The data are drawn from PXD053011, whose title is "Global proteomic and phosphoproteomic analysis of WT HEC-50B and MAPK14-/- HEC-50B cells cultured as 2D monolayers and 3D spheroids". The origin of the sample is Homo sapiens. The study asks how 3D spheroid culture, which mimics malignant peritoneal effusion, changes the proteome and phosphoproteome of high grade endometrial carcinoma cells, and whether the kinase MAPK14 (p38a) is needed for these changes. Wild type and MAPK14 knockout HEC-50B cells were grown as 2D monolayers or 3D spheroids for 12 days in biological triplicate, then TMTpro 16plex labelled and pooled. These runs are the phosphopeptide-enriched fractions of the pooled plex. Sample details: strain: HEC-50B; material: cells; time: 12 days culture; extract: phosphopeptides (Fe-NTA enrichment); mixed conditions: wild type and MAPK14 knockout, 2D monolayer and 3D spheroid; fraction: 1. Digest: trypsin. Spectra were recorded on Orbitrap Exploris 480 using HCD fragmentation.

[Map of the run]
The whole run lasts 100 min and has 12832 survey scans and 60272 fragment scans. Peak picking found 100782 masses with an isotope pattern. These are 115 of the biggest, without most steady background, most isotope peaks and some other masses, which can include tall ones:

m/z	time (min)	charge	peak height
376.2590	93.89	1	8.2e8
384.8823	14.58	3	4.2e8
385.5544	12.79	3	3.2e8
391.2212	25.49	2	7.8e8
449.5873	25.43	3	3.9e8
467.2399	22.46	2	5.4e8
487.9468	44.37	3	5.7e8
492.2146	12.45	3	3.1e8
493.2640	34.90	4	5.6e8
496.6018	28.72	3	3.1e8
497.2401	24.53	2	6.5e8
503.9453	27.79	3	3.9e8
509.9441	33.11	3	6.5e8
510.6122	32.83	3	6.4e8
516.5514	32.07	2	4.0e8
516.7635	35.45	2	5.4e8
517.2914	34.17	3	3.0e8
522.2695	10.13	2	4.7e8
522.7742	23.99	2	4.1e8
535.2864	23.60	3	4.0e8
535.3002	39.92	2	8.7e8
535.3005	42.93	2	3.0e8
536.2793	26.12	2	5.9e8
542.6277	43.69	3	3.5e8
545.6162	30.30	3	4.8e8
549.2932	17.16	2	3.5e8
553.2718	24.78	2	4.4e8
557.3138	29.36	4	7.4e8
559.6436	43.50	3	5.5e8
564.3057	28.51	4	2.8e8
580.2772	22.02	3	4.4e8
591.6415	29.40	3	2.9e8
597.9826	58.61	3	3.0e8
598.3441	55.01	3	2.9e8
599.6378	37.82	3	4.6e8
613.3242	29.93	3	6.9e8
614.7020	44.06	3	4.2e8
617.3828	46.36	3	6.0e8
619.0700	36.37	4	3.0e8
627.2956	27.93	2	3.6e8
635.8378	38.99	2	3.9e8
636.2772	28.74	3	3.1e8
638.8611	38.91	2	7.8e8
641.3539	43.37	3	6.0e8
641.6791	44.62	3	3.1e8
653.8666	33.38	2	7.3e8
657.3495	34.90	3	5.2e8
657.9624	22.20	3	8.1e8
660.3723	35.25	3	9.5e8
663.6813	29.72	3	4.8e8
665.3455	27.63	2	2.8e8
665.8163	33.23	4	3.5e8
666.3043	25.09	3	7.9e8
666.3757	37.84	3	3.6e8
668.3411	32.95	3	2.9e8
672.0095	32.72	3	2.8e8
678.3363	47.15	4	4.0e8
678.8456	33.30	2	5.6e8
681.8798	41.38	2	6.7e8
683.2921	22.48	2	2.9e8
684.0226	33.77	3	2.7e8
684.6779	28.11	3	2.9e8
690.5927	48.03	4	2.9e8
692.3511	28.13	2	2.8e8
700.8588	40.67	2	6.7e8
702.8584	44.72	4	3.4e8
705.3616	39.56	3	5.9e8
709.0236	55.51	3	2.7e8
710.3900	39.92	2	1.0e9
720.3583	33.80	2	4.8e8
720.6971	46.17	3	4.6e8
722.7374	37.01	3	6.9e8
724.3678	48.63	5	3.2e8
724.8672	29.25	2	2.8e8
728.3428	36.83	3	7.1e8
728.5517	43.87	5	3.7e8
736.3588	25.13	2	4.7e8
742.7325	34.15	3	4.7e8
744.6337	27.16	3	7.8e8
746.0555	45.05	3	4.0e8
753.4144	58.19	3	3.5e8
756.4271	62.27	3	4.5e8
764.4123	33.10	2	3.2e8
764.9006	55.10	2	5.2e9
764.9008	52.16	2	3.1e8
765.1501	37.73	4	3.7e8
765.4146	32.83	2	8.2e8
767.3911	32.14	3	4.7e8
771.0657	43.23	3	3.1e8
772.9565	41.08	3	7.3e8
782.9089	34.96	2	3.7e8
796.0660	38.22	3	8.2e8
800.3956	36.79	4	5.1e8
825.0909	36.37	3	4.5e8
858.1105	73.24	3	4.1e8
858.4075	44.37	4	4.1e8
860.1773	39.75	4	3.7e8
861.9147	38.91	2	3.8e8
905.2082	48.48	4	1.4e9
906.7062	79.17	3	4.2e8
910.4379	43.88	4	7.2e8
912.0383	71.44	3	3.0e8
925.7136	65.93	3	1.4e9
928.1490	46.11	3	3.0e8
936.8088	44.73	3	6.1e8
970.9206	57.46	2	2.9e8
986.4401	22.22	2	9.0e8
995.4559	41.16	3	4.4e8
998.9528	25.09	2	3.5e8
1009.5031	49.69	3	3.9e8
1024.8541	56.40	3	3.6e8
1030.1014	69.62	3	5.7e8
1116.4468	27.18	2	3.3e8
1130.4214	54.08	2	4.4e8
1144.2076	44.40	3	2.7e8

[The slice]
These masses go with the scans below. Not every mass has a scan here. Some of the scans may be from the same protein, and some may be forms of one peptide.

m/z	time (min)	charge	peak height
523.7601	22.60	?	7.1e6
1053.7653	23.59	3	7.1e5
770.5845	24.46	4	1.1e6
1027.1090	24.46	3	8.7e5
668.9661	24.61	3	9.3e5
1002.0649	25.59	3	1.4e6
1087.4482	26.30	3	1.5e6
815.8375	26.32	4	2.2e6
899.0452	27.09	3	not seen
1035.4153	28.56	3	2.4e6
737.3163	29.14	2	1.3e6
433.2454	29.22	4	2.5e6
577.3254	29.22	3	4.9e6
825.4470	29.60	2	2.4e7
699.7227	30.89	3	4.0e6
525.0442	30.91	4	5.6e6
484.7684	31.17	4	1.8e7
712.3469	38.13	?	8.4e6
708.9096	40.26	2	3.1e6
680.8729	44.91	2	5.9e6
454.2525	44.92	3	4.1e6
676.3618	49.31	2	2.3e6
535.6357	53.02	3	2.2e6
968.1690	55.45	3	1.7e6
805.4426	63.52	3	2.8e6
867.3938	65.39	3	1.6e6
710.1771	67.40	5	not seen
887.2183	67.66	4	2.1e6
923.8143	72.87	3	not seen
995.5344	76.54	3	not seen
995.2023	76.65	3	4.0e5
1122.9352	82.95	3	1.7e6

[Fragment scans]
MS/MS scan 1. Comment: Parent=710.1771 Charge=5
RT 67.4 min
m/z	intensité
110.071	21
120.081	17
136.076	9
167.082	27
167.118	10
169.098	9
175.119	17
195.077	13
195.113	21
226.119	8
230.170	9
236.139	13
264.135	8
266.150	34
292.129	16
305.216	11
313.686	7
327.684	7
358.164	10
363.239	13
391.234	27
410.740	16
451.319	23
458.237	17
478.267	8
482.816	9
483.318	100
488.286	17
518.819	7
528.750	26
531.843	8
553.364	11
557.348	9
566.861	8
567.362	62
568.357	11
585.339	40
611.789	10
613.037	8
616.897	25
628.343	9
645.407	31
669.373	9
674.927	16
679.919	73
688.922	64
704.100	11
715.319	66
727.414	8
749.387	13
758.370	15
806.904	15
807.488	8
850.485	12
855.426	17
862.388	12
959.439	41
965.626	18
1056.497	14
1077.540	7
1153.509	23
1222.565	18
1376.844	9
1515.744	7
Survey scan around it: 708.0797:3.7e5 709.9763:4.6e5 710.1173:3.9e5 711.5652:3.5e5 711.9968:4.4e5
Interpretation: (+304.21)-K(+304.21)LDPAVGSPPAPPPPPVPS(+79.97)PPFPC(+57.02)PADR with an M+1 precursor
Match probability: 0.99
Alternatives: none found
Identified fragments:
- imm(F), 120.081
- int(PP-28), 167.118
- int(PA), 169.098
- y1, 175.119
- int(PP), 195.113
- int(PPA), 266.150
- intact tag, 305.216
- y6^2, 358.164
- int(PPPV), 391.234
- y4, 458.237
- b3^2, 483.318
- int(PPPPV), 488.286
- y9^2, 528.750
- b4^2, 531.843
- b5^2, 567.362
- int(PPPPPV), 585.339
- y11-98^2, 611.789
- b6^2, 616.897
- b7^2, 645.407
- b8-18^2, 679.919
- b8^2, 688.922
- y6, 715.319
- y14-98^2, 758.370
- y15-98^2, 806.904
- y16-98^2, 855.426
- y7, 862.388
- y8, 959.439
- b3, 965.626
- y9, 1056.497
- y11-98, 1222.565
- b8, 1376.844
- y14-98, 1515.744

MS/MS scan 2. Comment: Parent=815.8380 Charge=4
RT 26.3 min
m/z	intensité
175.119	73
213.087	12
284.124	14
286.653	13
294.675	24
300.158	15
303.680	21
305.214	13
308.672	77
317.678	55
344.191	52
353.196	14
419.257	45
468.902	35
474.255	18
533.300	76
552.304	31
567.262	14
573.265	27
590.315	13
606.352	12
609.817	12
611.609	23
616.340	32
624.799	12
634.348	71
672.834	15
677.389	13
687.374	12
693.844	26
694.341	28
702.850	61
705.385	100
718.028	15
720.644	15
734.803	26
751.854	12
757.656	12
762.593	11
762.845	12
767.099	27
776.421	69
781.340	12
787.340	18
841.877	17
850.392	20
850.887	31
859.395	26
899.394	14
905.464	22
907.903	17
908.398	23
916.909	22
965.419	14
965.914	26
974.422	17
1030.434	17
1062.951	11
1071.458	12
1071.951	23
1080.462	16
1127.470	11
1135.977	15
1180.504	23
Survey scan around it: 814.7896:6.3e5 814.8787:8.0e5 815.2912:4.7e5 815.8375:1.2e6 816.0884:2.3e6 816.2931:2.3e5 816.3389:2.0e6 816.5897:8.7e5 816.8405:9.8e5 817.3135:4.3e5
Interpretation: (+304.21)-NNTAAET(+79.97)EDDES(+79.97)DGEDRGGGTSGSLRR
Match probability: 0.99
Alternatives: none found
Identified fragments:
- y1, 175.119
- intact tag, 305.214
- b1, 419.257
- y14^3, 468.902
- y10^2, 474.255
- b2, 533.300
- y11^2, 552.304
- a3, 606.352
- y12^2, 609.817
- b3-18, 616.340
- b3, 634.348
- a4, 677.389
- b4-18, 687.374
- y14-18^2, 693.844
- y14-17^2, 694.341
- y14^2, 702.850
- b4, 705.385
- y15-17^2, 751.854
- b5, 776.421
- y17-98^2, 859.395
- b6, 905.464
- y18-98^2, 916.909
- y19-98^2, 974.422

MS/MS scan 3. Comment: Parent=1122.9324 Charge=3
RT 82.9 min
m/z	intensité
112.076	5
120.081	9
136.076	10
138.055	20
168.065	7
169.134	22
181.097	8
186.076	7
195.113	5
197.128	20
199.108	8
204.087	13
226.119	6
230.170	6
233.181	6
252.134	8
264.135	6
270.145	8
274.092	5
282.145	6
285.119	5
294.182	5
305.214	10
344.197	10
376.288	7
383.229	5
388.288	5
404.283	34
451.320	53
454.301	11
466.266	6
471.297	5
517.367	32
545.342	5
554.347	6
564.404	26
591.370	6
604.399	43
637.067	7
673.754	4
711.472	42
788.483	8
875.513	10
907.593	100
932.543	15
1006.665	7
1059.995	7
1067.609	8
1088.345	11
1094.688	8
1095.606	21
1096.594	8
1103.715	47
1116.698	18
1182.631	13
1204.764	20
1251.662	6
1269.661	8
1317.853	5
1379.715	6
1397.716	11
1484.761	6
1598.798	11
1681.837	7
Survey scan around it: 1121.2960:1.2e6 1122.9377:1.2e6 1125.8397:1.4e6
Interpretation: (+304.21)-VISPSSGYSSQSNT(+79.97)PTALTPVPVFLK(+304.21) with an M+1 precursor
Match probability: 0.85
Alternatives: (+304.21)-VISPSSGYSSQSNTPT(+79.97)ALTPVPVFLK(+304.21) with an M+1 precursor, 0.10
Localization is not certain.
Identified fragments for the leading candidate:
- imm(F), 120.081
- imm(Y), 136.076
- int(PV-28), 169.134
- int(PT-18), 181.097
- int(PV), 197.128
- int(PT), 199.108
- int(PTA-18), 252.134
- int(PTA), 270.145
- int(PVP), 294.182
- intact tag, 305.214
- int(PVF), 344.197
- a1, 376.288
- int(PTAL), 383.229
- b1, 404.283
- y1, 451.320
- y5^2, 454.301
- b2, 517.367
- y2, 564.404
- b3, 604.399
- y3, 711.472
- b5, 788.483
- b6, 875.513
- y5, 907.593
- b7, 932.543
- y6, 1006.665
- a8, 1067.609
- b8, 1095.606
- y7, 1103.715
- b9, 1182.631
- y8, 1204.764
- b10-18, 1251.662
- b10, 1269.661
- y9, 1317.853
- b11-18, 1379.715
- b11, 1397.716
- b12, 1484.761
- b13, 1598.798
- b14-98, 1681.837

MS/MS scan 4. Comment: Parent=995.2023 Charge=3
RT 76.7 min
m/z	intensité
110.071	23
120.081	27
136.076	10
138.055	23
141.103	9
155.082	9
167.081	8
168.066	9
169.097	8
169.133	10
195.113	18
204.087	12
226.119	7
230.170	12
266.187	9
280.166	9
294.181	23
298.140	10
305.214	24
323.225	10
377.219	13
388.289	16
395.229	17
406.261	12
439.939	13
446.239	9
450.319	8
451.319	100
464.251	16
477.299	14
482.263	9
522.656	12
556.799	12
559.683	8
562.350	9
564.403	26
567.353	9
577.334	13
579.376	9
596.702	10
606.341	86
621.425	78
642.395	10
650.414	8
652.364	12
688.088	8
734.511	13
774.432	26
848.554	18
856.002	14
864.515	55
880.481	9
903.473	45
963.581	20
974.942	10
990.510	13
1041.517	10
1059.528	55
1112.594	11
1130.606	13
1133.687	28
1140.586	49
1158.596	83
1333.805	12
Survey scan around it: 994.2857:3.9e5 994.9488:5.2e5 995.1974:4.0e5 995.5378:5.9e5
Interpretation: (+304.21)-TAEPAESS(+79.97)VPPVTSIGIDNLGLK(+304.21)
Match probability: 0.95
Alternatives: (+304.21)-TAEPAES(+79.97)SVPPVTSIGIDNLGLK(+304.21), 0.05
Localization is not certain.
Identified fragments for the leading candidate:
- int(PA-28), 141.103
- int(PA), 169.097
- int(PP), 195.113
- int(VPP), 294.181
- int(AEP), 298.140
- intact tag, 305.214
- int(PPVT), 395.229
- b1, 406.261
- y1, 451.319
- b2, 477.299
- int(PPVTS), 482.263
- y2, 564.403
- y8^2, 567.353
- b3, 606.341
- y3, 621.425
- y4, 734.511
- b5, 774.432
- y5, 848.554
- y14-17^2, 856.002
- y14^2, 864.515
- b6, 903.473
- y6, 963.581
- b7, 990.510
- b8-98, 1059.528
- y8, 1133.687
- b9-98, 1158.596
- y10, 1333.805

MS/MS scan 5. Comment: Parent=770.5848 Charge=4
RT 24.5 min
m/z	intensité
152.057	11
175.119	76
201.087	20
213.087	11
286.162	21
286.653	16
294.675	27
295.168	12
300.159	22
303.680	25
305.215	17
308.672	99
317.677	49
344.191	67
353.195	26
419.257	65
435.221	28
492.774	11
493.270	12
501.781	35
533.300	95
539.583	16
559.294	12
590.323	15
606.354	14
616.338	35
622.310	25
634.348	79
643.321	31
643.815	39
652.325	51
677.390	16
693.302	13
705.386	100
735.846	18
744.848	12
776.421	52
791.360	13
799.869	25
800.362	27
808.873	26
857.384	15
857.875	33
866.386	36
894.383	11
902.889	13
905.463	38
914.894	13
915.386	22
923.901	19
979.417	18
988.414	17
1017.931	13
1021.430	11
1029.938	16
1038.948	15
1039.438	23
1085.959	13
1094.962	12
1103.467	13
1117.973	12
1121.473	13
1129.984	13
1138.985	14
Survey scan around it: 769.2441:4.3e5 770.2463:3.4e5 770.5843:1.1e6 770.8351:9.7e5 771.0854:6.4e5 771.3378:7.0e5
Interpretation: (+304.21)-NNTAAETEDDES(+79.97)DGEDRGGGTSGVRR
Match probability: 0.90
Alternatives: (+304.21)-NNTAAETEDDESDGEDRGGGTS(+79.97)GVRR, 0.05
Localization is not certain.
Identified fragments for the leading candidate:
- y1, 175.119
- int(AE), 201.087
- intact tag, 305.215
- b1, 419.257
- y13^3, 435.221
- y10-18^2, 492.774
- y10-17^2, 493.270
- y10^2, 501.781
- b2, 533.300
- y11^2, 559.294
- a3, 606.354
- b3-18, 616.338
- b3, 634.348
- y13-18^2, 643.321
- y13-17^2, 643.815
- y13^2, 652.325
- a4, 677.390
- b4, 705.386
- b5, 776.421
- y16-98^2, 808.873
- y17-98^2, 866.386
- b6, 905.463
- y18-98^2, 923.901
- y19-98^2, 988.414
- y20-98^2, 1038.948
- y21-98^2, 1103.467
- y22-98^2, 1138.985

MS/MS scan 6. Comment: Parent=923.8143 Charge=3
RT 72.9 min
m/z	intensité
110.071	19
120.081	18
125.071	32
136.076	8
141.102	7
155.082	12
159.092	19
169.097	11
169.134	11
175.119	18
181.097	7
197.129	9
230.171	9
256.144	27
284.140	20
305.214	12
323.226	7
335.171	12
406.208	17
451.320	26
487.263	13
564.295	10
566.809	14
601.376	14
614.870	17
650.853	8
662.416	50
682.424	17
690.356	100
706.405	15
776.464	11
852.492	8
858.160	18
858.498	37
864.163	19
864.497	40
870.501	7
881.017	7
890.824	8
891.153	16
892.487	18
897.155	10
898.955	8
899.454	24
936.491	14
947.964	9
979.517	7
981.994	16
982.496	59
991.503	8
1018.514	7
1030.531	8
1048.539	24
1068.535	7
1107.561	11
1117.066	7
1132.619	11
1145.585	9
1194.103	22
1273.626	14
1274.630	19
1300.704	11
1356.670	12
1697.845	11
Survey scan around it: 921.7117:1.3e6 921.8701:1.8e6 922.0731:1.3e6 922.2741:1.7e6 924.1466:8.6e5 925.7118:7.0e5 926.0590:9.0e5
Interpretation: (+304.21)-GLSSGWSS(+79.97)PLLPAPVC(+57.02)NPNK(+304.21)
Match probability: 0.98
Alternatives: none found
Identified fragments:
- imm(W), 159.092
- intact tag, 305.214
- y1, 451.320
- y7^2, 566.809
- y9^2, 650.853
- y3, 662.416
- b5, 706.405
- y4, 776.464
- a6, 864.497
- prec-98^3, 891.153
- b6, 892.487
- y5, 936.491
- b7, 979.517
- b8-98, 1048.539
- y7, 1132.619
- b9-98, 1145.585
- y9, 1300.704

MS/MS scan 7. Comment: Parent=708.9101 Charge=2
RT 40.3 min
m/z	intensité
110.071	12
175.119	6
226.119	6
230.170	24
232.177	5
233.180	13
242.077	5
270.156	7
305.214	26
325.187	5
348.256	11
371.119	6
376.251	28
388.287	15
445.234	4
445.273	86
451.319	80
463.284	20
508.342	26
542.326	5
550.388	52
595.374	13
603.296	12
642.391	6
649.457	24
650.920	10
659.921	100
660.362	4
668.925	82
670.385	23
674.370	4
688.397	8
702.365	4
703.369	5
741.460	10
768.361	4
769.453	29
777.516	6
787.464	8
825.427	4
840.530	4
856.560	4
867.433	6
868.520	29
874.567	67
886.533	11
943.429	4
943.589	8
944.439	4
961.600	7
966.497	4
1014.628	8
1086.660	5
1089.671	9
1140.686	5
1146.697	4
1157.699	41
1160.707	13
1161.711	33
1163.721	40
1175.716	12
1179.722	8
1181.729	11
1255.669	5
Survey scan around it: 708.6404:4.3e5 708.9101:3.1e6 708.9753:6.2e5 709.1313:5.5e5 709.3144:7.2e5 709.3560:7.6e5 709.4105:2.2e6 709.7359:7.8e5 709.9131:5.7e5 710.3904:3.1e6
Interpretation: (+304.21)-AS(+79.97)PQVVK(+304.21)
Match probability: 0.99
Alternatives: none found
Identified fragments:
- int(PQ), 226.119
- intact tag, 305.214
- int(PQV), 325.187
- a1, 348.256
- b1, 376.251
- b2-98, 445.273
- y1, 451.319
- b3-98, 542.326
- y2, 550.388
- y3, 649.457
- prec-98^2, 659.921
- b4-98, 670.385
- b4, 768.361
- b5-98, 769.453
- y4, 777.516
- b5, 867.433
- b6-98, 868.520
- y5, 874.567
- y6-98, 943.589
- b6, 966.497

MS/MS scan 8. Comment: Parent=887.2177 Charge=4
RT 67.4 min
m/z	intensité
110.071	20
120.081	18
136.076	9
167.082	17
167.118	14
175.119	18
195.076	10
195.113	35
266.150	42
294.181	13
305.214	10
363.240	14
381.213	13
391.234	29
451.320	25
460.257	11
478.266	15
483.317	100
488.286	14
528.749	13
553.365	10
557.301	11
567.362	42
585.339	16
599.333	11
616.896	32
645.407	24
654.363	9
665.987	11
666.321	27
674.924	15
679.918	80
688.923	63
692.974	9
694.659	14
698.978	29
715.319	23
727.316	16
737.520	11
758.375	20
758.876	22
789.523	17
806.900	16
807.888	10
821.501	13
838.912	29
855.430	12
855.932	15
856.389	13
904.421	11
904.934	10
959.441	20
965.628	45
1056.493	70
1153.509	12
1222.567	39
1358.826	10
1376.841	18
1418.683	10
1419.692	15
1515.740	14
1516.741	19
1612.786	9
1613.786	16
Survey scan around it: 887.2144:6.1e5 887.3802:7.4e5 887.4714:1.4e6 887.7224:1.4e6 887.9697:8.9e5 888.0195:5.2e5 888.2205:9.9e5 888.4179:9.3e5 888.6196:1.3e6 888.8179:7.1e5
Interpretation: (+304.21)-K(+304.21)LDPAVGSPPAPPPPPVPS(+79.97)PPFPC(+57.02)PADR
Match probability: 0.99
Alternatives: none found
Identified fragments:
- imm(F), 120.081
- int(PP-28), 167.118
- y1, 175.119
- int(PP), 195.113
- int(PPA), 266.150
- int(PPV), 294.181
- intact tag, 305.214
- int(PPPV), 391.234
- int(PPAPP), 460.257
- b3^2, 483.317
- int(PPPPV), 488.286
- y9^2, 528.749
- b5^2, 567.362
- int(PPPPPV), 585.339
- b6^2, 616.896
- b7^2, 645.407
- b8-18^2, 679.918
- b8^2, 688.923
- y6, 715.319
- b1, 737.520
- y14-98^2, 758.375
- y14-98^2 iso1, 758.876
- y15-98^2, 806.900
- b11^2, 821.501
- y16-98^2, 855.430
- y16-98^2 iso1, 855.932
- y16^2, 904.421
- y8, 959.441
- b3, 965.628
- y9, 1056.493
- y11-98, 1222.567
- b8-18, 1358.826
- b8, 1376.841
- y13-98, 1418.683
- y13-98 iso1, 1419.692
- y14-98, 1515.740
- y14-98 iso1, 1516.741
- y15-98, 1612.786
- y15-98 iso1, 1613.786

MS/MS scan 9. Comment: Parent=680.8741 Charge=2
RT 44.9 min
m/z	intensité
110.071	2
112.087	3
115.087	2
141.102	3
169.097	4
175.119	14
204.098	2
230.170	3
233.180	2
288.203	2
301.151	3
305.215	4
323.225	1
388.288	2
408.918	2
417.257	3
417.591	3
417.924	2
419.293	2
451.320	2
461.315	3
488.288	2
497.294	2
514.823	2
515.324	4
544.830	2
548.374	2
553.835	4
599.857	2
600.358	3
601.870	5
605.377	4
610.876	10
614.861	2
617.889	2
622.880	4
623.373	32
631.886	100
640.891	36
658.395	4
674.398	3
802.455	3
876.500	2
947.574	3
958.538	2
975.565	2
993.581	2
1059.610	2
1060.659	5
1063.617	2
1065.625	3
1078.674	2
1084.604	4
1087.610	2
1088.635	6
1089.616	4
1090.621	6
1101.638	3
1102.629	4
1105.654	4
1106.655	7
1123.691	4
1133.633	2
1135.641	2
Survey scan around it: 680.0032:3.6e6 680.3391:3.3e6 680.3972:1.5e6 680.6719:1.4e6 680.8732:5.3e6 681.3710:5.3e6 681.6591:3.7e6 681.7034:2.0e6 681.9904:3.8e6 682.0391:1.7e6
Interpretation: (+304.21)-RQS(+79.97)FAVLR
Match probability: 0.99
Alternatives: none found
Identified fragments:
- imm(R-17), 112.087
- y1, 175.119
- y2, 288.203
- intact tag, 305.215
- b1, 461.315
- b6-98^2, 488.288
- b7-98^2, 544.830
- y5, 605.377
- prec-98^2, 631.886
- b3-98, 658.395
- y6-98, 674.398
- y7-98, 802.455
- b5-98, 876.500
- b6-98, 975.565
- b7-98, 1088.635

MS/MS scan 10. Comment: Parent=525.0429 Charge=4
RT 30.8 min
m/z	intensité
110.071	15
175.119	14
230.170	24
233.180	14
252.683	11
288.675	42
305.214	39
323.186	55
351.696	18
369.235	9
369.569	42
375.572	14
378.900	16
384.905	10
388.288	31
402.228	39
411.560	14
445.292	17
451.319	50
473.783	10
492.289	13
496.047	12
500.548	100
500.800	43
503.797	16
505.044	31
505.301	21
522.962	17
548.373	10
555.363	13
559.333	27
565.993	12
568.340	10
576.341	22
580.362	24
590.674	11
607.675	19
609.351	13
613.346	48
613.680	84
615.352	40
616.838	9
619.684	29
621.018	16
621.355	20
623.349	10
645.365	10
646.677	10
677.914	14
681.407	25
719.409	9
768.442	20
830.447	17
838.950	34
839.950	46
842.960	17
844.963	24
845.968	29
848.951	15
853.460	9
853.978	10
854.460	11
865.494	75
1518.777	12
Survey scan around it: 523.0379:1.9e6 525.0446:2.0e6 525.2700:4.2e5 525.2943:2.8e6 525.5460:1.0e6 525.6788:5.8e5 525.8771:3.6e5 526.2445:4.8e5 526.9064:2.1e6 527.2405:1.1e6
Interpretation: (+304.21)-RDS(+79.97)GK(+304.21)PSTEK(+304.21)
Match probability: 0.99
Alternatives: none found
Identified fragments:
- b2^2, 288.675
- intact tag, 305.214
- b3-98^2, 323.186
- b4-98^2, 351.696
- b5^3, 411.560
- y1, 451.319
- prec-98^4, 500.548
- prec-98^4 iso1, 500.800
- b2, 576.341
- y2, 580.362
- b5^2, 616.838
- b3-98, 645.365
- y7^2, 677.914
- y3, 681.407
- y4, 768.442
- y5, 865.494

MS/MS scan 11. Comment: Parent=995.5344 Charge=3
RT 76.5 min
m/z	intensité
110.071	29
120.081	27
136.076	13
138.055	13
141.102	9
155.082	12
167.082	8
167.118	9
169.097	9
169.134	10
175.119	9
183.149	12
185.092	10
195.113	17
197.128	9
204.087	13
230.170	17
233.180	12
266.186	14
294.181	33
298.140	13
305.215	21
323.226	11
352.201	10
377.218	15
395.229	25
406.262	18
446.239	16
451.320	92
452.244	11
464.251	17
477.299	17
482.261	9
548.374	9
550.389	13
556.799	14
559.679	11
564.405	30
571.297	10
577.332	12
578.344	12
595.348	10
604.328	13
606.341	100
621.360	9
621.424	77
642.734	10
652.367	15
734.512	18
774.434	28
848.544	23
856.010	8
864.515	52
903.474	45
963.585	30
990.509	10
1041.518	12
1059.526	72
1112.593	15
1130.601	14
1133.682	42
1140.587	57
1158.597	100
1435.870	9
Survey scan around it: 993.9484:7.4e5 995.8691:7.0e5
Interpretation: (+304.21)-TAEPAESS(+79.97)VPPVTSIGIDNLGLK(+304.21) with an M+1 precursor
Match probability: 0.95
Alternatives: none found
Identified fragments:
- int(PA-28), 141.102
- int(PP-28), 167.118
- int(PA), 169.097
- int(VP-28), 169.134
- int(PP), 195.113
- int(VP), 197.128
- int(VPP), 294.181
- int(AEP), 298.140
- intact tag, 305.215
- int(PPVT), 395.229
- b1, 406.262
- y1, 451.320
- b2, 477.299
- int(PPVTS), 482.261
- y2, 564.405
- a3, 578.344
- int(PPVTSI), 595.348
- b3, 606.341
- y3, 621.424
- y4, 734.512
- b5, 774.434
- y5, 848.544
- y14-17^2, 856.010
- y14^2, 864.515
- b6, 903.474
- y6, 963.585
- b7, 990.509
- b8-98, 1059.526
- y8, 1133.682
- b9-98, 1158.597

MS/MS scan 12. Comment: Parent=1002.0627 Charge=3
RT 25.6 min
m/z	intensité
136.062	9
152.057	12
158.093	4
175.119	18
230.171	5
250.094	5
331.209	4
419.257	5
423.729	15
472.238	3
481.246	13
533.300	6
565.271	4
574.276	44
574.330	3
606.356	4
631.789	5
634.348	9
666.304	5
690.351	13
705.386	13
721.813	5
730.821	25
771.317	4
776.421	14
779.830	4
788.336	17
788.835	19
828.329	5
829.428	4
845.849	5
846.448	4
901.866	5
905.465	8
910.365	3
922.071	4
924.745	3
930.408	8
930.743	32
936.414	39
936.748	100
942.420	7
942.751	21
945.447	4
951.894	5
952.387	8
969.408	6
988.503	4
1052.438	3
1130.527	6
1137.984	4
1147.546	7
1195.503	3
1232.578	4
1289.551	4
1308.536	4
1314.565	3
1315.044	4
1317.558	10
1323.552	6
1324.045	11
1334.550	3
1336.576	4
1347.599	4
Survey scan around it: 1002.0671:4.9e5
Interpretation: (+304.21)-NNTAAET(+79.97)EDDES(+79.97)DGEDRGGGTSGVR with an M+1 precursor
Match probability: 0.99
Alternatives: none found
Identified fragments:
- y1-17, 158.093
- y1, 175.119
- y3, 331.209
- b1, 419.257
- y9^2, 423.729
- y10-18^2, 472.238
- y10^2, 481.246
- b2, 533.300
- y12-18^2, 565.271
- y12^2, 574.276
- a3, 606.356
- y13^2, 631.789
- b3, 634.348
- y14-98^2, 666.304
- y8, 690.351
- b4, 705.386
- y15-98^2, 730.821
- b5, 776.421
- y16-98^2, 788.336
- y16-98^2 iso1, 788.835
- y9-17, 829.428
- y17-98^2, 845.849
- y9, 846.448
- b6, 905.465
- y18-98^2, 910.365
- b7-98, 988.503
- y12-17, 1130.527
- y12, 1147.546
- b9-98, 1232.578
- b10-98, 1347.599

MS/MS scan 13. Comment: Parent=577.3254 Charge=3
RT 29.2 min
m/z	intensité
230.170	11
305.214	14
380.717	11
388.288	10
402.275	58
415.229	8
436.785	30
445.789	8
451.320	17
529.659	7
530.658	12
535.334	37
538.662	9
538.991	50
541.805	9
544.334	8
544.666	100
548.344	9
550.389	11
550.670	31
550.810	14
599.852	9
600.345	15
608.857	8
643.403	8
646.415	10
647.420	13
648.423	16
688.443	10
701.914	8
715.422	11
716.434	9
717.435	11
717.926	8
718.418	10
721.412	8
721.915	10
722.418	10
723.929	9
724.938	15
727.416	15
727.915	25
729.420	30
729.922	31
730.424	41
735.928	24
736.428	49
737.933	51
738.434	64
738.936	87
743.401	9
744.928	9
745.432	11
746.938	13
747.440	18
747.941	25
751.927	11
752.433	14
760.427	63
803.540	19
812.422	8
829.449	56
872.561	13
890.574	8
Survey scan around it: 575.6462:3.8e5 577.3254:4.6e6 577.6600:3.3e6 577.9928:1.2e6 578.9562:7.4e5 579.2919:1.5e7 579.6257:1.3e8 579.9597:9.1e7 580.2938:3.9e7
Interpretation: (+304.21)-SRPDS(+79.97)PRVK(+304.21)
Match probability: 0.99
Alternatives: none found
Identified fragments:
- intact tag, 305.214
- b4^2, 380.717
- y4^2, 402.275
- b5-98^2, 415.229
- y5-98^2, 436.785
- y1, 451.320
- b7-98^2, 541.805
- prec-98^3, 544.666
- b2, 548.344
- y2, 550.389
- b4-17, 743.401
- b4, 760.427
- y4, 803.540
- b5-98, 829.449
- y5-98, 872.561

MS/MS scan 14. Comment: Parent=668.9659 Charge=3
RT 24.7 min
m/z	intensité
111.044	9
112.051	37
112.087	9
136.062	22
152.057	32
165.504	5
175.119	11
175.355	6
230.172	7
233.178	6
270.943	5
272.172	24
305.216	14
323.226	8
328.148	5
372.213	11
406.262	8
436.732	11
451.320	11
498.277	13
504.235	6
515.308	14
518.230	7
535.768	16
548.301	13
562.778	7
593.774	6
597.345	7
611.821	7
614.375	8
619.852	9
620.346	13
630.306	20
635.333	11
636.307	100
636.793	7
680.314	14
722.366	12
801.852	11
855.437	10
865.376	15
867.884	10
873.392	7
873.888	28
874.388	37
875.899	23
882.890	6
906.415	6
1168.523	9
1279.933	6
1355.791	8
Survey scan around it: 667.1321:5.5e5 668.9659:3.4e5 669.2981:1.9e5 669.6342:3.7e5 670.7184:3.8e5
Interpretation: (+304.21)-NESSDS(+79.97)EEEVSRPR
Match probability: 0.99
Alternatives: none found
Identified fragments:
- imm(R-17), 112.087
- y1, 175.119
- y2, 272.172
- intact tag, 305.216
- y6^2, 372.213
- y7^2, 436.732
- y4-17, 498.277
- y4, 515.308
- y9-98^2, 535.768
- b2, 548.301
- y5-17, 597.345
- y5, 614.375
- b3, 635.333
- prec-98^3, 636.307
- y11-98^2, 636.793
- y12-98^2, 680.314
- b4, 722.366
- y7-17, 855.437
- b6-98, 906.415

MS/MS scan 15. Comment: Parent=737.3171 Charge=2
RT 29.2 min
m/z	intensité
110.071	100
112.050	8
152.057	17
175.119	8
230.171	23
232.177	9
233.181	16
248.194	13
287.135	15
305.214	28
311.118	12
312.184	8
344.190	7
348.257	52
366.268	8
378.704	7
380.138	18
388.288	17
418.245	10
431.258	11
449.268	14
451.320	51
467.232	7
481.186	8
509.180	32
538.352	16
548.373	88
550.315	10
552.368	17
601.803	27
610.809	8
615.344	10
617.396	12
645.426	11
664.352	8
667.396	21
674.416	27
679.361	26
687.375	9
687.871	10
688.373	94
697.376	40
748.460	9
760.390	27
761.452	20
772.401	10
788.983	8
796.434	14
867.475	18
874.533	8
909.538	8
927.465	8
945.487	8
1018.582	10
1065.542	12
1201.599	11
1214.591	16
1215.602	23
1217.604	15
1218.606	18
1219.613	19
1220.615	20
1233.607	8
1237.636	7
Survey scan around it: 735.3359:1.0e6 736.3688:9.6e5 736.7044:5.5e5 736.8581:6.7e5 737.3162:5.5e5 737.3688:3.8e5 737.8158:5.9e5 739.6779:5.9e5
Interpretation: (+42.01)-MHS(+79.97)EAEESK(+304.21)
Match probability: 0.99
Alternatives: none found
Identified fragments:
- imm(H), 110.071
- intact tag, 305.214
- b2, 311.118
- b3-98, 380.138
- y1, 451.320
- b4-98, 509.180
- y2, 538.352
- y8-98^2, 601.803
- y3, 667.396
- y4, 796.434
- y5, 867.475
- y7-98, 1065.542

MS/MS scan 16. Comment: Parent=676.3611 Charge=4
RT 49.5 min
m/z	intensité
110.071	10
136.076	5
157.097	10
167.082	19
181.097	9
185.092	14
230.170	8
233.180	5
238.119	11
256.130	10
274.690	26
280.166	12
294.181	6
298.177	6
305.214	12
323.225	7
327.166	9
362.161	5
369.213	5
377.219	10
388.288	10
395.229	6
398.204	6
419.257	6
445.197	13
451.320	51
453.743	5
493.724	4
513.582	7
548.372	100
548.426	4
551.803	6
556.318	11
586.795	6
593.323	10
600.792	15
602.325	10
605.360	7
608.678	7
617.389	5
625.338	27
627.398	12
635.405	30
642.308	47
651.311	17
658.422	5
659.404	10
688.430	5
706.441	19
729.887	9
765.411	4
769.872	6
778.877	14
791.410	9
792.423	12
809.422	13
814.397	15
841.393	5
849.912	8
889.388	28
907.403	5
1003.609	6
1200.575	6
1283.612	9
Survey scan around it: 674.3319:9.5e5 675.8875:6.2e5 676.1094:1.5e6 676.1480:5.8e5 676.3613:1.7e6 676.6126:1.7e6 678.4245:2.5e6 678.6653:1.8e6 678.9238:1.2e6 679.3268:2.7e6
Interpretation: (+304.21)-NHS(+79.97)PSPPVTPTGAAPSLASPK(+304.21) with an M+1 precursor
Match probability: 0.98
Alternatives: none found
Identified fragments:
- imm(H), 110.071
- int(PS-28), 157.097
- int(PS-18), 167.082
- int(PS), 185.092
- int(PTG-18), 238.119
- int(PTG), 256.130
- y2^2, 274.690
- int(PVT-18), 280.166
- int(PPV), 294.181
- int(PVT), 298.177
- intact tag, 305.214
- int(PTGA), 327.166
- b3^2, 362.161
- int(APSL), 369.213
- int(PPVT), 395.229
- int(PTGAA), 398.204
- b1, 419.257
- b5-18^2, 445.197
- y1, 451.320
- b6-98^2, 453.743
- b6-18^2, 493.724
- y2, 548.372
- b8-98^2, 551.803
- b2, 556.318
- b8^2, 600.792
- b9-98^2, 602.325
- y3-18, 617.389
- b3-98, 625.338
- y3, 635.405
- b9-18^2, 642.308
- b9^2, 651.311
- y4-18, 688.430
- y4, 706.441
- b12-98^2, 729.887
- b13-98^2, 765.411
- b12-18^2, 769.872
- b12^2, 778.877
- b5-98, 809.422
- b13^2, 814.397
- b14-17^2, 841.393
- b14^2, 849.912
- b5-18, 889.388
- b5, 907.403
- y7, 1003.609
- b8, 1200.575
- b9-18, 1283.612

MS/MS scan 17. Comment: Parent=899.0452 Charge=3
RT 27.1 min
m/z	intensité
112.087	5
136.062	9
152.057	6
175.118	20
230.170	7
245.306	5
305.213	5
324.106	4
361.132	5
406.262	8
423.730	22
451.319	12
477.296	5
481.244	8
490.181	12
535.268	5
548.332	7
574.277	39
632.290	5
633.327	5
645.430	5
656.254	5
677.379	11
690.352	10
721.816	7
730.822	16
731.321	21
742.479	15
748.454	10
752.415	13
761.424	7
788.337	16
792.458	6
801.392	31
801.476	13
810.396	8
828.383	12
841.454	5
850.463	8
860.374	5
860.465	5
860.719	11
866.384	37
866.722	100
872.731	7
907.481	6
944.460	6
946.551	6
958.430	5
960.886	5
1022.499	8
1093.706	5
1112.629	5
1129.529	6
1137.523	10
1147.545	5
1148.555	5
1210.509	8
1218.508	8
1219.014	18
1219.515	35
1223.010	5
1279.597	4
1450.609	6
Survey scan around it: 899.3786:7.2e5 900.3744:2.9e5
Interpretation: (+304.21)-TAAETEDDES(+79.97)DGEDRGGGTSGVR
Match probability: 0.99
Alternatives: none found
Identified fragments:
- imm(R-17), 112.087
- y1, 175.118
- intact tag, 305.213
- b1, 406.262
- y9^2, 423.730
- b2, 477.296
- y10^2, 481.244
- b3, 548.332
- y12^2, 574.277
- y7, 633.327
- b4, 677.379
- y8, 690.352
- y15-98^2, 730.822
- y15-98^2 iso1, 731.321
- y16-98^2, 788.337
- prec-98^3, 866.384
- prec-98^3 iso1, 866.722
- b6, 907.481
- y10-17, 944.460
- y19-98^2, 960.886
- b7, 1022.499
- y12-18, 1129.529
- b8, 1137.523
- y12, 1147.545
- y12 iso1, 1148.555
- b11-98, 1450.609

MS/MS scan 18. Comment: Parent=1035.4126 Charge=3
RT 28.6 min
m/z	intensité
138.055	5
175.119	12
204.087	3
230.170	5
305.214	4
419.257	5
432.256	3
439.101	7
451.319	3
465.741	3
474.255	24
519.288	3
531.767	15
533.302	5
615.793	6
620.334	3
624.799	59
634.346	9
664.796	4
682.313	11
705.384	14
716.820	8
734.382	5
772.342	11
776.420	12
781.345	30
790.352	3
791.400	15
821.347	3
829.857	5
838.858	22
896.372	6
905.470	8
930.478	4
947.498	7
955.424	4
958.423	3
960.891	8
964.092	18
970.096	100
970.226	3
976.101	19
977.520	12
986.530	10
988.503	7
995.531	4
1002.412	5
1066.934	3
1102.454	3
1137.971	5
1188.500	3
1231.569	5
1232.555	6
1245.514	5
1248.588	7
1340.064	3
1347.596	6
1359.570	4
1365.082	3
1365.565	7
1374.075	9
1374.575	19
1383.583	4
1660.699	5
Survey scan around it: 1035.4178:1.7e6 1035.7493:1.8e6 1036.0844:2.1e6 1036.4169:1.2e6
Relative to scan 2, this peptide measures about 156.11 Da lighter. Shared peaks include scan 2's b1, b2, b3, b4, b5, b6 and y1. Shifted by that mass, divided by the ion's charge: that scan's y11^2 to 474.255 (y10^2 here), y12^2 to 531.767 (y11^2 here), y14^2 to 624.799 (y13^2 here).
Interpretation: (+304.21)-NNTAAET(+79.97)EDDES(+79.97)DGEDRGGGTSGSLR
Match probability: 0.99
Alternatives: none found
Identified fragments:
- y1, 175.119
- intact tag, 305.214
- b1, 419.257
- y4, 432.256
- y10-17^2, 465.741
- y10^2, 474.255
- y5, 519.288
- y11^2, 531.767
- b2, 533.302
- y13-18^2, 615.793
- y6, 620.334
- y13^2, 624.799
- b3, 634.346
- y14^2, 682.313
- b4, 705.384
- y15-98^2, 716.820
- y8, 734.382
- b5, 776.420
- y16-98^2, 781.345
- y9, 791.400
- y17-98^2, 838.858
- y18-98^2, 896.372
- b6, 905.470
- y10-17, 930.478
- y10, 947.498
- y19-98^2, 960.891
- b7-98, 988.503
- y13-17, 1231.569
- y13, 1248.588
- b10-98, 1347.596

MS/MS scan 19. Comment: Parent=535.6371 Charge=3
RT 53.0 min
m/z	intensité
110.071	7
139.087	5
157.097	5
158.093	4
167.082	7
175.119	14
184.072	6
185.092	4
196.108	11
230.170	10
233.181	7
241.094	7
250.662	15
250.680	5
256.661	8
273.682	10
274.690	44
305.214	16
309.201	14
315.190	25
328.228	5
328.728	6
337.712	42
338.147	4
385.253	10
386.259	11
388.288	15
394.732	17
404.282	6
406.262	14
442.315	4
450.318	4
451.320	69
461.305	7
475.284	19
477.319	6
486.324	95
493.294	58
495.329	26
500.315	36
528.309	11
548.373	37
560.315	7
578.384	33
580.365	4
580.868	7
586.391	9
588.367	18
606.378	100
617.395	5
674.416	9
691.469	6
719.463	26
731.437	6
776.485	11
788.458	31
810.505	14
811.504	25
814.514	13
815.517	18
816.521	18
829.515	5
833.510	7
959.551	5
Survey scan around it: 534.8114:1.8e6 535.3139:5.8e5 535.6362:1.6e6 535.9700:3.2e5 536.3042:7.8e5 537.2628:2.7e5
Interpretation: (+304.21)-TSLLGGGS(+79.97)PK(+304.21)
Match probability: 0.99
Alternatives: none found
Identified fragments:
- y2^2, 274.690
- intact tag, 305.214
- y3-98^2, 309.201
- y4-98^2, 337.712
- y6-98^2, 394.732
- b1, 406.262
- y1, 451.320
- b2-18, 475.284
- b2, 493.294
- y2, 548.373
- a3, 578.384
- b3-18, 588.367
- b3, 606.378
- y3-98, 617.395
- y4-98, 674.416
- a4, 691.469
- b4, 719.463
- y5-98, 731.437
- b5, 776.485
- y6-98, 788.458
- b6, 833.510
- b8-98, 959.551

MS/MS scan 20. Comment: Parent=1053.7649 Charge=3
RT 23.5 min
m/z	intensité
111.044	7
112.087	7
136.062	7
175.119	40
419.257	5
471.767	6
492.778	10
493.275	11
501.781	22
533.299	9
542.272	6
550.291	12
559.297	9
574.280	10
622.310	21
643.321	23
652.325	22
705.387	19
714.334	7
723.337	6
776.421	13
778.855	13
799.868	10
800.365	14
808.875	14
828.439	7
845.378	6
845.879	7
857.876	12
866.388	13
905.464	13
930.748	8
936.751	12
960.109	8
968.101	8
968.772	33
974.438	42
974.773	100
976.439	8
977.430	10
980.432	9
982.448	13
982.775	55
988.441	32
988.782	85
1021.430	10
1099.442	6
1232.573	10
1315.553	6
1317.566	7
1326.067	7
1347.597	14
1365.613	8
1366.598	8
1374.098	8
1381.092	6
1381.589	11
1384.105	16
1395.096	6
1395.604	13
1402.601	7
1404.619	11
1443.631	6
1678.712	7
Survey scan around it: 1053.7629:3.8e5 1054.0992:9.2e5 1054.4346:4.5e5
Compared with scan 5, the neutral mass is about 79.96 Da heavier. The peaks in common include scan 5's b1, b2, b4, b5, b6 and y1.
Interpretation: (+304.21)-NNTAAET(+79.97)EDDESDGEDRGGGTS(+79.97)GVRR
Match probability: 0.55
Alternatives: (+304.21)-NNTAAET(+79.97)EDDESDGEDRGGGT(+79.97)SGVRR, 0.25; (+304.21)-NNTAAET(+79.97)EDDES(+79.97)DGEDRGGGTSGVRR, 0.05
Localization is not certain.
Identified fragments for the leading candidate:
- imm(R-17), 112.087
- y1, 175.119
- b1, 419.257
- y10-98^2, 492.778
- y10-98^2 iso1, 493.275
- b2, 533.299
- y11-98^2, 550.291
- y13-98^2, 643.321
- b4, 705.387
- b5, 776.421
- y16-98^2, 808.875
- y9-98, 828.439
- y17-98^2, 866.388
- b6, 905.464
- b9-98, 1232.573
- b10-98, 1347.597
- y13-18, 1365.613
- y13-17, 1366.598
- b13-98, 1678.712

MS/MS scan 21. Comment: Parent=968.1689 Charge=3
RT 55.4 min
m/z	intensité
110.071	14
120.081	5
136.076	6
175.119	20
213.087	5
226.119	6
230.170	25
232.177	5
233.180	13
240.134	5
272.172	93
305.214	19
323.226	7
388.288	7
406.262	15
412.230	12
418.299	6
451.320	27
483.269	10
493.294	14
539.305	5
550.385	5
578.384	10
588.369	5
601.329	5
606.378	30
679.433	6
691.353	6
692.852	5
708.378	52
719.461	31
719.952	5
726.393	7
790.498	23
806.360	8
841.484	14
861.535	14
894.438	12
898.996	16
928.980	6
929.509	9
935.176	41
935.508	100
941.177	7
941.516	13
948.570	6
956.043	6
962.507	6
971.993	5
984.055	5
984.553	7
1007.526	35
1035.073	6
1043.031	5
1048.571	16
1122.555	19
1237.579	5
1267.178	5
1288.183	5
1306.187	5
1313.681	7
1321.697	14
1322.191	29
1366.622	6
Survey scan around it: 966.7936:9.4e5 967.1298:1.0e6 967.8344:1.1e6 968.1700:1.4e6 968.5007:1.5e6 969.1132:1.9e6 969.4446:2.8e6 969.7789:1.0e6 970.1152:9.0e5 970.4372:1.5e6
Interpretation: (+304.21)-TSLIAASGK(+304.21)EDDLGEPQAAS(+79.97)PR with an M+1 precursor
Match probability: 0.99
Alternatives: none found
Identified fragments:
- y1, 175.119
- int(PQ), 226.119
- y2, 272.172
- intact tag, 305.214
- b1, 406.262
- y4-98, 412.230
- y5-98, 483.269
- b2, 493.294
- a3, 578.384
- b3-18, 588.369
- b3, 606.378
- y7-98, 708.378
- b4, 719.461
- b5, 790.498
- y7, 806.360
- b11^2, 841.484
- b6, 861.535
- y9-98, 894.438
- b12^2, 898.996
- prec-98^3, 935.176
- prec-98^3 iso1, 935.508
- b7, 948.570
- y16-98^2, 971.993
- b14^2, 984.055
- b14^2 iso1, 984.553
- y10-98, 1007.526
- y18-98^2, 1043.031
- b15^2, 1048.571
- y11-98, 1122.555
- y12-98, 1237.579
- y13-98, 1366.622

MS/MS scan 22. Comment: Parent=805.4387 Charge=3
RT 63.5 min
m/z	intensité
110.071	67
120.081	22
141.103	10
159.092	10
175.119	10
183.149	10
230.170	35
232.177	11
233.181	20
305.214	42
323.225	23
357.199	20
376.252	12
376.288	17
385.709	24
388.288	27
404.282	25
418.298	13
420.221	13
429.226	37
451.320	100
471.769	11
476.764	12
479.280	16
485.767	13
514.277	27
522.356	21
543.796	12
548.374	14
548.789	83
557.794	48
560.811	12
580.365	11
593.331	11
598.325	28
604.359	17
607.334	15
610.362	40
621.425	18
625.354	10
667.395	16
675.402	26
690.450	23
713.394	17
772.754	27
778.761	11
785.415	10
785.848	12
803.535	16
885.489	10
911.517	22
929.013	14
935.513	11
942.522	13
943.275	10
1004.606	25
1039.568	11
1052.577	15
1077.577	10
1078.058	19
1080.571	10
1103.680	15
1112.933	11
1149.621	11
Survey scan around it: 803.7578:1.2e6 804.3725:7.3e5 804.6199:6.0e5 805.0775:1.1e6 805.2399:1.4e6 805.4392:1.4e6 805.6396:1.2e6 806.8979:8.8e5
Interpretation: (+304.21)-SSPHGSLGSVVNSLS(+79.97)GLK(+304.21)
Match probability: 0.98
Alternatives: none found
Identified fragments:
- imm(H), 110.071
- intact tag, 305.214
- b4^2, 357.199
- b5^2, 385.709
- b6-18^2, 420.221
- b6^2, 429.226
- y1, 451.320
- b7-18^2, 476.764
- b2, 479.280
- b7^2, 485.767
- b8^2, 514.277
- b9-18^2, 548.789
- b9^2, 557.794
- b10-18^2, 598.325
- b10^2, 607.334
- y3, 621.425
- y4-98, 690.450
- b4, 713.394
- y5-98, 803.535
- y7-98, 1004.606
- y8-98, 1103.680

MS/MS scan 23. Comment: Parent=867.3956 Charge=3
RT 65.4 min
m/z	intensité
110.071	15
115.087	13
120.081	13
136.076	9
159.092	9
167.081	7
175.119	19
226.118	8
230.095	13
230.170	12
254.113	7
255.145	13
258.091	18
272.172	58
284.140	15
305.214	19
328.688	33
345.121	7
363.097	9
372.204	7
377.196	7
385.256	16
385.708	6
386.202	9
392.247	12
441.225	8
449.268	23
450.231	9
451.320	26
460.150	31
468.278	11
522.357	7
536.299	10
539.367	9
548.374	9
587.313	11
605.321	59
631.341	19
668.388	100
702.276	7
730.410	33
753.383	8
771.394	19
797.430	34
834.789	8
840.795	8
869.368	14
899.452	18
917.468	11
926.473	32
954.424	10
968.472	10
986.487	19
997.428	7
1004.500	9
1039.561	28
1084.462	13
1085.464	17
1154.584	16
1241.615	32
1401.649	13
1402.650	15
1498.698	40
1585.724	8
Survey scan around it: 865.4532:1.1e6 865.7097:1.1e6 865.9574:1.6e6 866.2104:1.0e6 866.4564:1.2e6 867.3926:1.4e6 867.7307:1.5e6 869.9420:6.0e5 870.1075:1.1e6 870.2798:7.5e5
Interpretation: (+304.21)-SGSS(+79.97)PSQSPC(+57.02)SDLEEPWLPR
Match probability: 0.98
Alternatives: none found
Identified fragments:
- imm(W), 159.092
- y1, 175.119
- int(PC(+57.02)-28), 230.095
- y2-17, 255.145
- int(PC(+57.02)), 258.091
- y2, 272.172
- int(PW), 284.140
- intact tag, 305.214
- int(SPC(+57.02)), 345.121
- int(C(+57.02)SD), 363.097
- y3, 385.256
- b1, 392.247
- b2, 449.268
- int(PC(+57.02)SD), 460.150
- b3, 536.299
- b4-98, 605.321
- y5, 668.388
- int(PC(+57.02)SDLE), 702.276
- y6, 797.430
- b6-18, 869.368
- b7-98, 917.468
- y7, 926.473
- b7-18, 997.428
- b8-98, 1004.500
- y8, 1039.561
- b8-18, 1084.462
- y9, 1154.584
- y10, 1241.615
- y11, 1401.649
- y11 iso1, 1402.650
- y12, 1498.698
- y13, 1585.724

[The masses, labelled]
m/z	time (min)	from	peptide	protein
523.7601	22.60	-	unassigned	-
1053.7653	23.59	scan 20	(+304.21)-NNTAAET(+79.97)EDDESDGEDRGGGTS(+79.97)GVRR (site uncertain)	a variant or close relative of NIPBL
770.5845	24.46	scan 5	(+304.21)-NNTAAETEDDES(+79.97)DGEDRGGGTSGVRR (site uncertain)	a variant or close relative of NIPBL
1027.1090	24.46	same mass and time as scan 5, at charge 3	(+304.21)-NNTAAETEDDES(+79.97)DGEDRGGGTSGVRR (site uncertain)	a variant or close relative of NIPBL
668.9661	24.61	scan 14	(+304.21)-NESSDS(+79.97)EEEVSRPR	NIPBL
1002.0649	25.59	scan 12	(+304.21)-NNTAAET(+79.97)EDDES(+79.97)DGEDRGGGTSGVR with an M+1 precursor	a variant or close relative of NIPBL
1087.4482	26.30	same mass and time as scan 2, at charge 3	(+304.21)-NNTAAET(+79.97)EDDES(+79.97)DGEDRGGGTSGSLRR	NIPBL
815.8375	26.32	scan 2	(+304.21)-NNTAAET(+79.97)EDDES(+79.97)DGEDRGGGTSGSLRR	NIPBL
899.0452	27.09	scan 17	(+304.21)-TAAETEDDES(+79.97)DGEDRGGGTSGVR	a variant or close relative of NIPBL
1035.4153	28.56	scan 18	(+304.21)-NNTAAET(+79.97)EDDES(+79.97)DGEDRGGGTSGSLR	NIPBL
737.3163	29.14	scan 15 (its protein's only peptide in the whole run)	(+42.01)-MHS(+79.97)EAEESK(+304.21)	TNFAIP8 (rests on one peptide)
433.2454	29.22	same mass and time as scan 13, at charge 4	(+304.21)-SRPDS(+79.97)PRVK(+304.21)	NIPBL
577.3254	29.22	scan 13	(+304.21)-SRPDS(+79.97)PRVK(+304.21)	NIPBL
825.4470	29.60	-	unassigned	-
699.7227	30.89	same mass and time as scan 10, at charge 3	(+304.21)-RDS(+79.97)GK(+304.21)PSTEK(+304.21)	NIPBL
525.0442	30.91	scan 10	(+304.21)-RDS(+79.97)GK(+304.21)PSTEK(+304.21)	NIPBL
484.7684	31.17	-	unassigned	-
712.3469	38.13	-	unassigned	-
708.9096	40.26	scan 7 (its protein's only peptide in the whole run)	(+304.21)-AS(+79.97)PQVVK(+304.21)	GPRIN3 (rests on one peptide)
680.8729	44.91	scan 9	(+304.21)-RQS(+79.97)FAVLR	SSH3
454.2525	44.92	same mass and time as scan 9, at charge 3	(+304.21)-RQS(+79.97)FAVLR	SSH3
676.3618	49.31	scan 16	(+304.21)-NHS(+79.97)PSPPVTPTGAAPSLASPK(+304.21) with an M+1 precursor	NHSL1
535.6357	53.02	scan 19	(+304.21)-TSLLGGGS(+79.97)PK(+304.21)	NIPBL
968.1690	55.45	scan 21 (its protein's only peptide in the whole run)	(+304.21)-TSLIAASGK(+304.21)EDDLGEPQAAS(+79.97)PR with an M+1 precursor	GPRIN3 (rests on one peptide)
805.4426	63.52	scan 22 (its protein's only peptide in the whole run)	(+304.21)-SSPHGSLGSVVNSLS(+79.97)GLK(+304.21)	DENND4C (rests on one peptide)
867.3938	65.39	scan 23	(+304.21)-SGSS(+79.97)PSQSPC(+57.02)SDLEEPWLPR	NHSL1
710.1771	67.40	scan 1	(+304.21)-K(+304.21)LDPAVGSPPAPPPPPVPS(+79.97)PPFPC(+57.02)PADR with an M+1 precursor	NHSL1
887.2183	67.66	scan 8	(+304.21)-K(+304.21)LDPAVGSPPAPPPPPVPS(+79.97)PPFPC(+57.02)PADR	NHSL1
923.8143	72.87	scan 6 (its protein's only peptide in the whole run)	(+304.21)-GLSSGWSS(+79.97)PLLPAPVC(+57.02)NPNK(+304.21)	PASK (rests on one peptide)
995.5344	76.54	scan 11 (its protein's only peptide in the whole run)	(+304.21)-TAEPAESS(+79.97)VPPVTSIGIDNLGLK(+304.21) with an M+1 precursor	SLC35F2 (rests on one peptide)
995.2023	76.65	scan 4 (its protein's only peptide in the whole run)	(+304.21)-TAEPAESS(+79.97)VPPVTSIGIDNLGLK(+304.21) (site uncertain)	SLC35F2 (rests on one peptide)
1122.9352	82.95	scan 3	(+304.21)-VISPSSGYSSQSNT(+79.97)PTALTPVPVFLK(+304.21) with an M+1 precursor (site uncertain)	NHSL1

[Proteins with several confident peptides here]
- Scans 1, 3, 8, 16 and 23: 4 peptides of NHS-like protein 1 (NHSL1, Q5SYE7). These scans cover residues 720-739, 849-874, 923-950 and 1384-1404 of its 1610 residues.
- Scans 2, 5, 10, 12, 13, 14, 17, 18, 19 and 20: 9 peptides of Nipped-B-like protein (NIPBL, Q6KC79) or of its close relatives.
- Scans 7 and 21: 2 peptides of G protein-regulated inducer of neurite outgrowth 3 (GPRIN3, Q6ZVF9). These scans cover residues 13-34 and 541-547 of its 776 residues.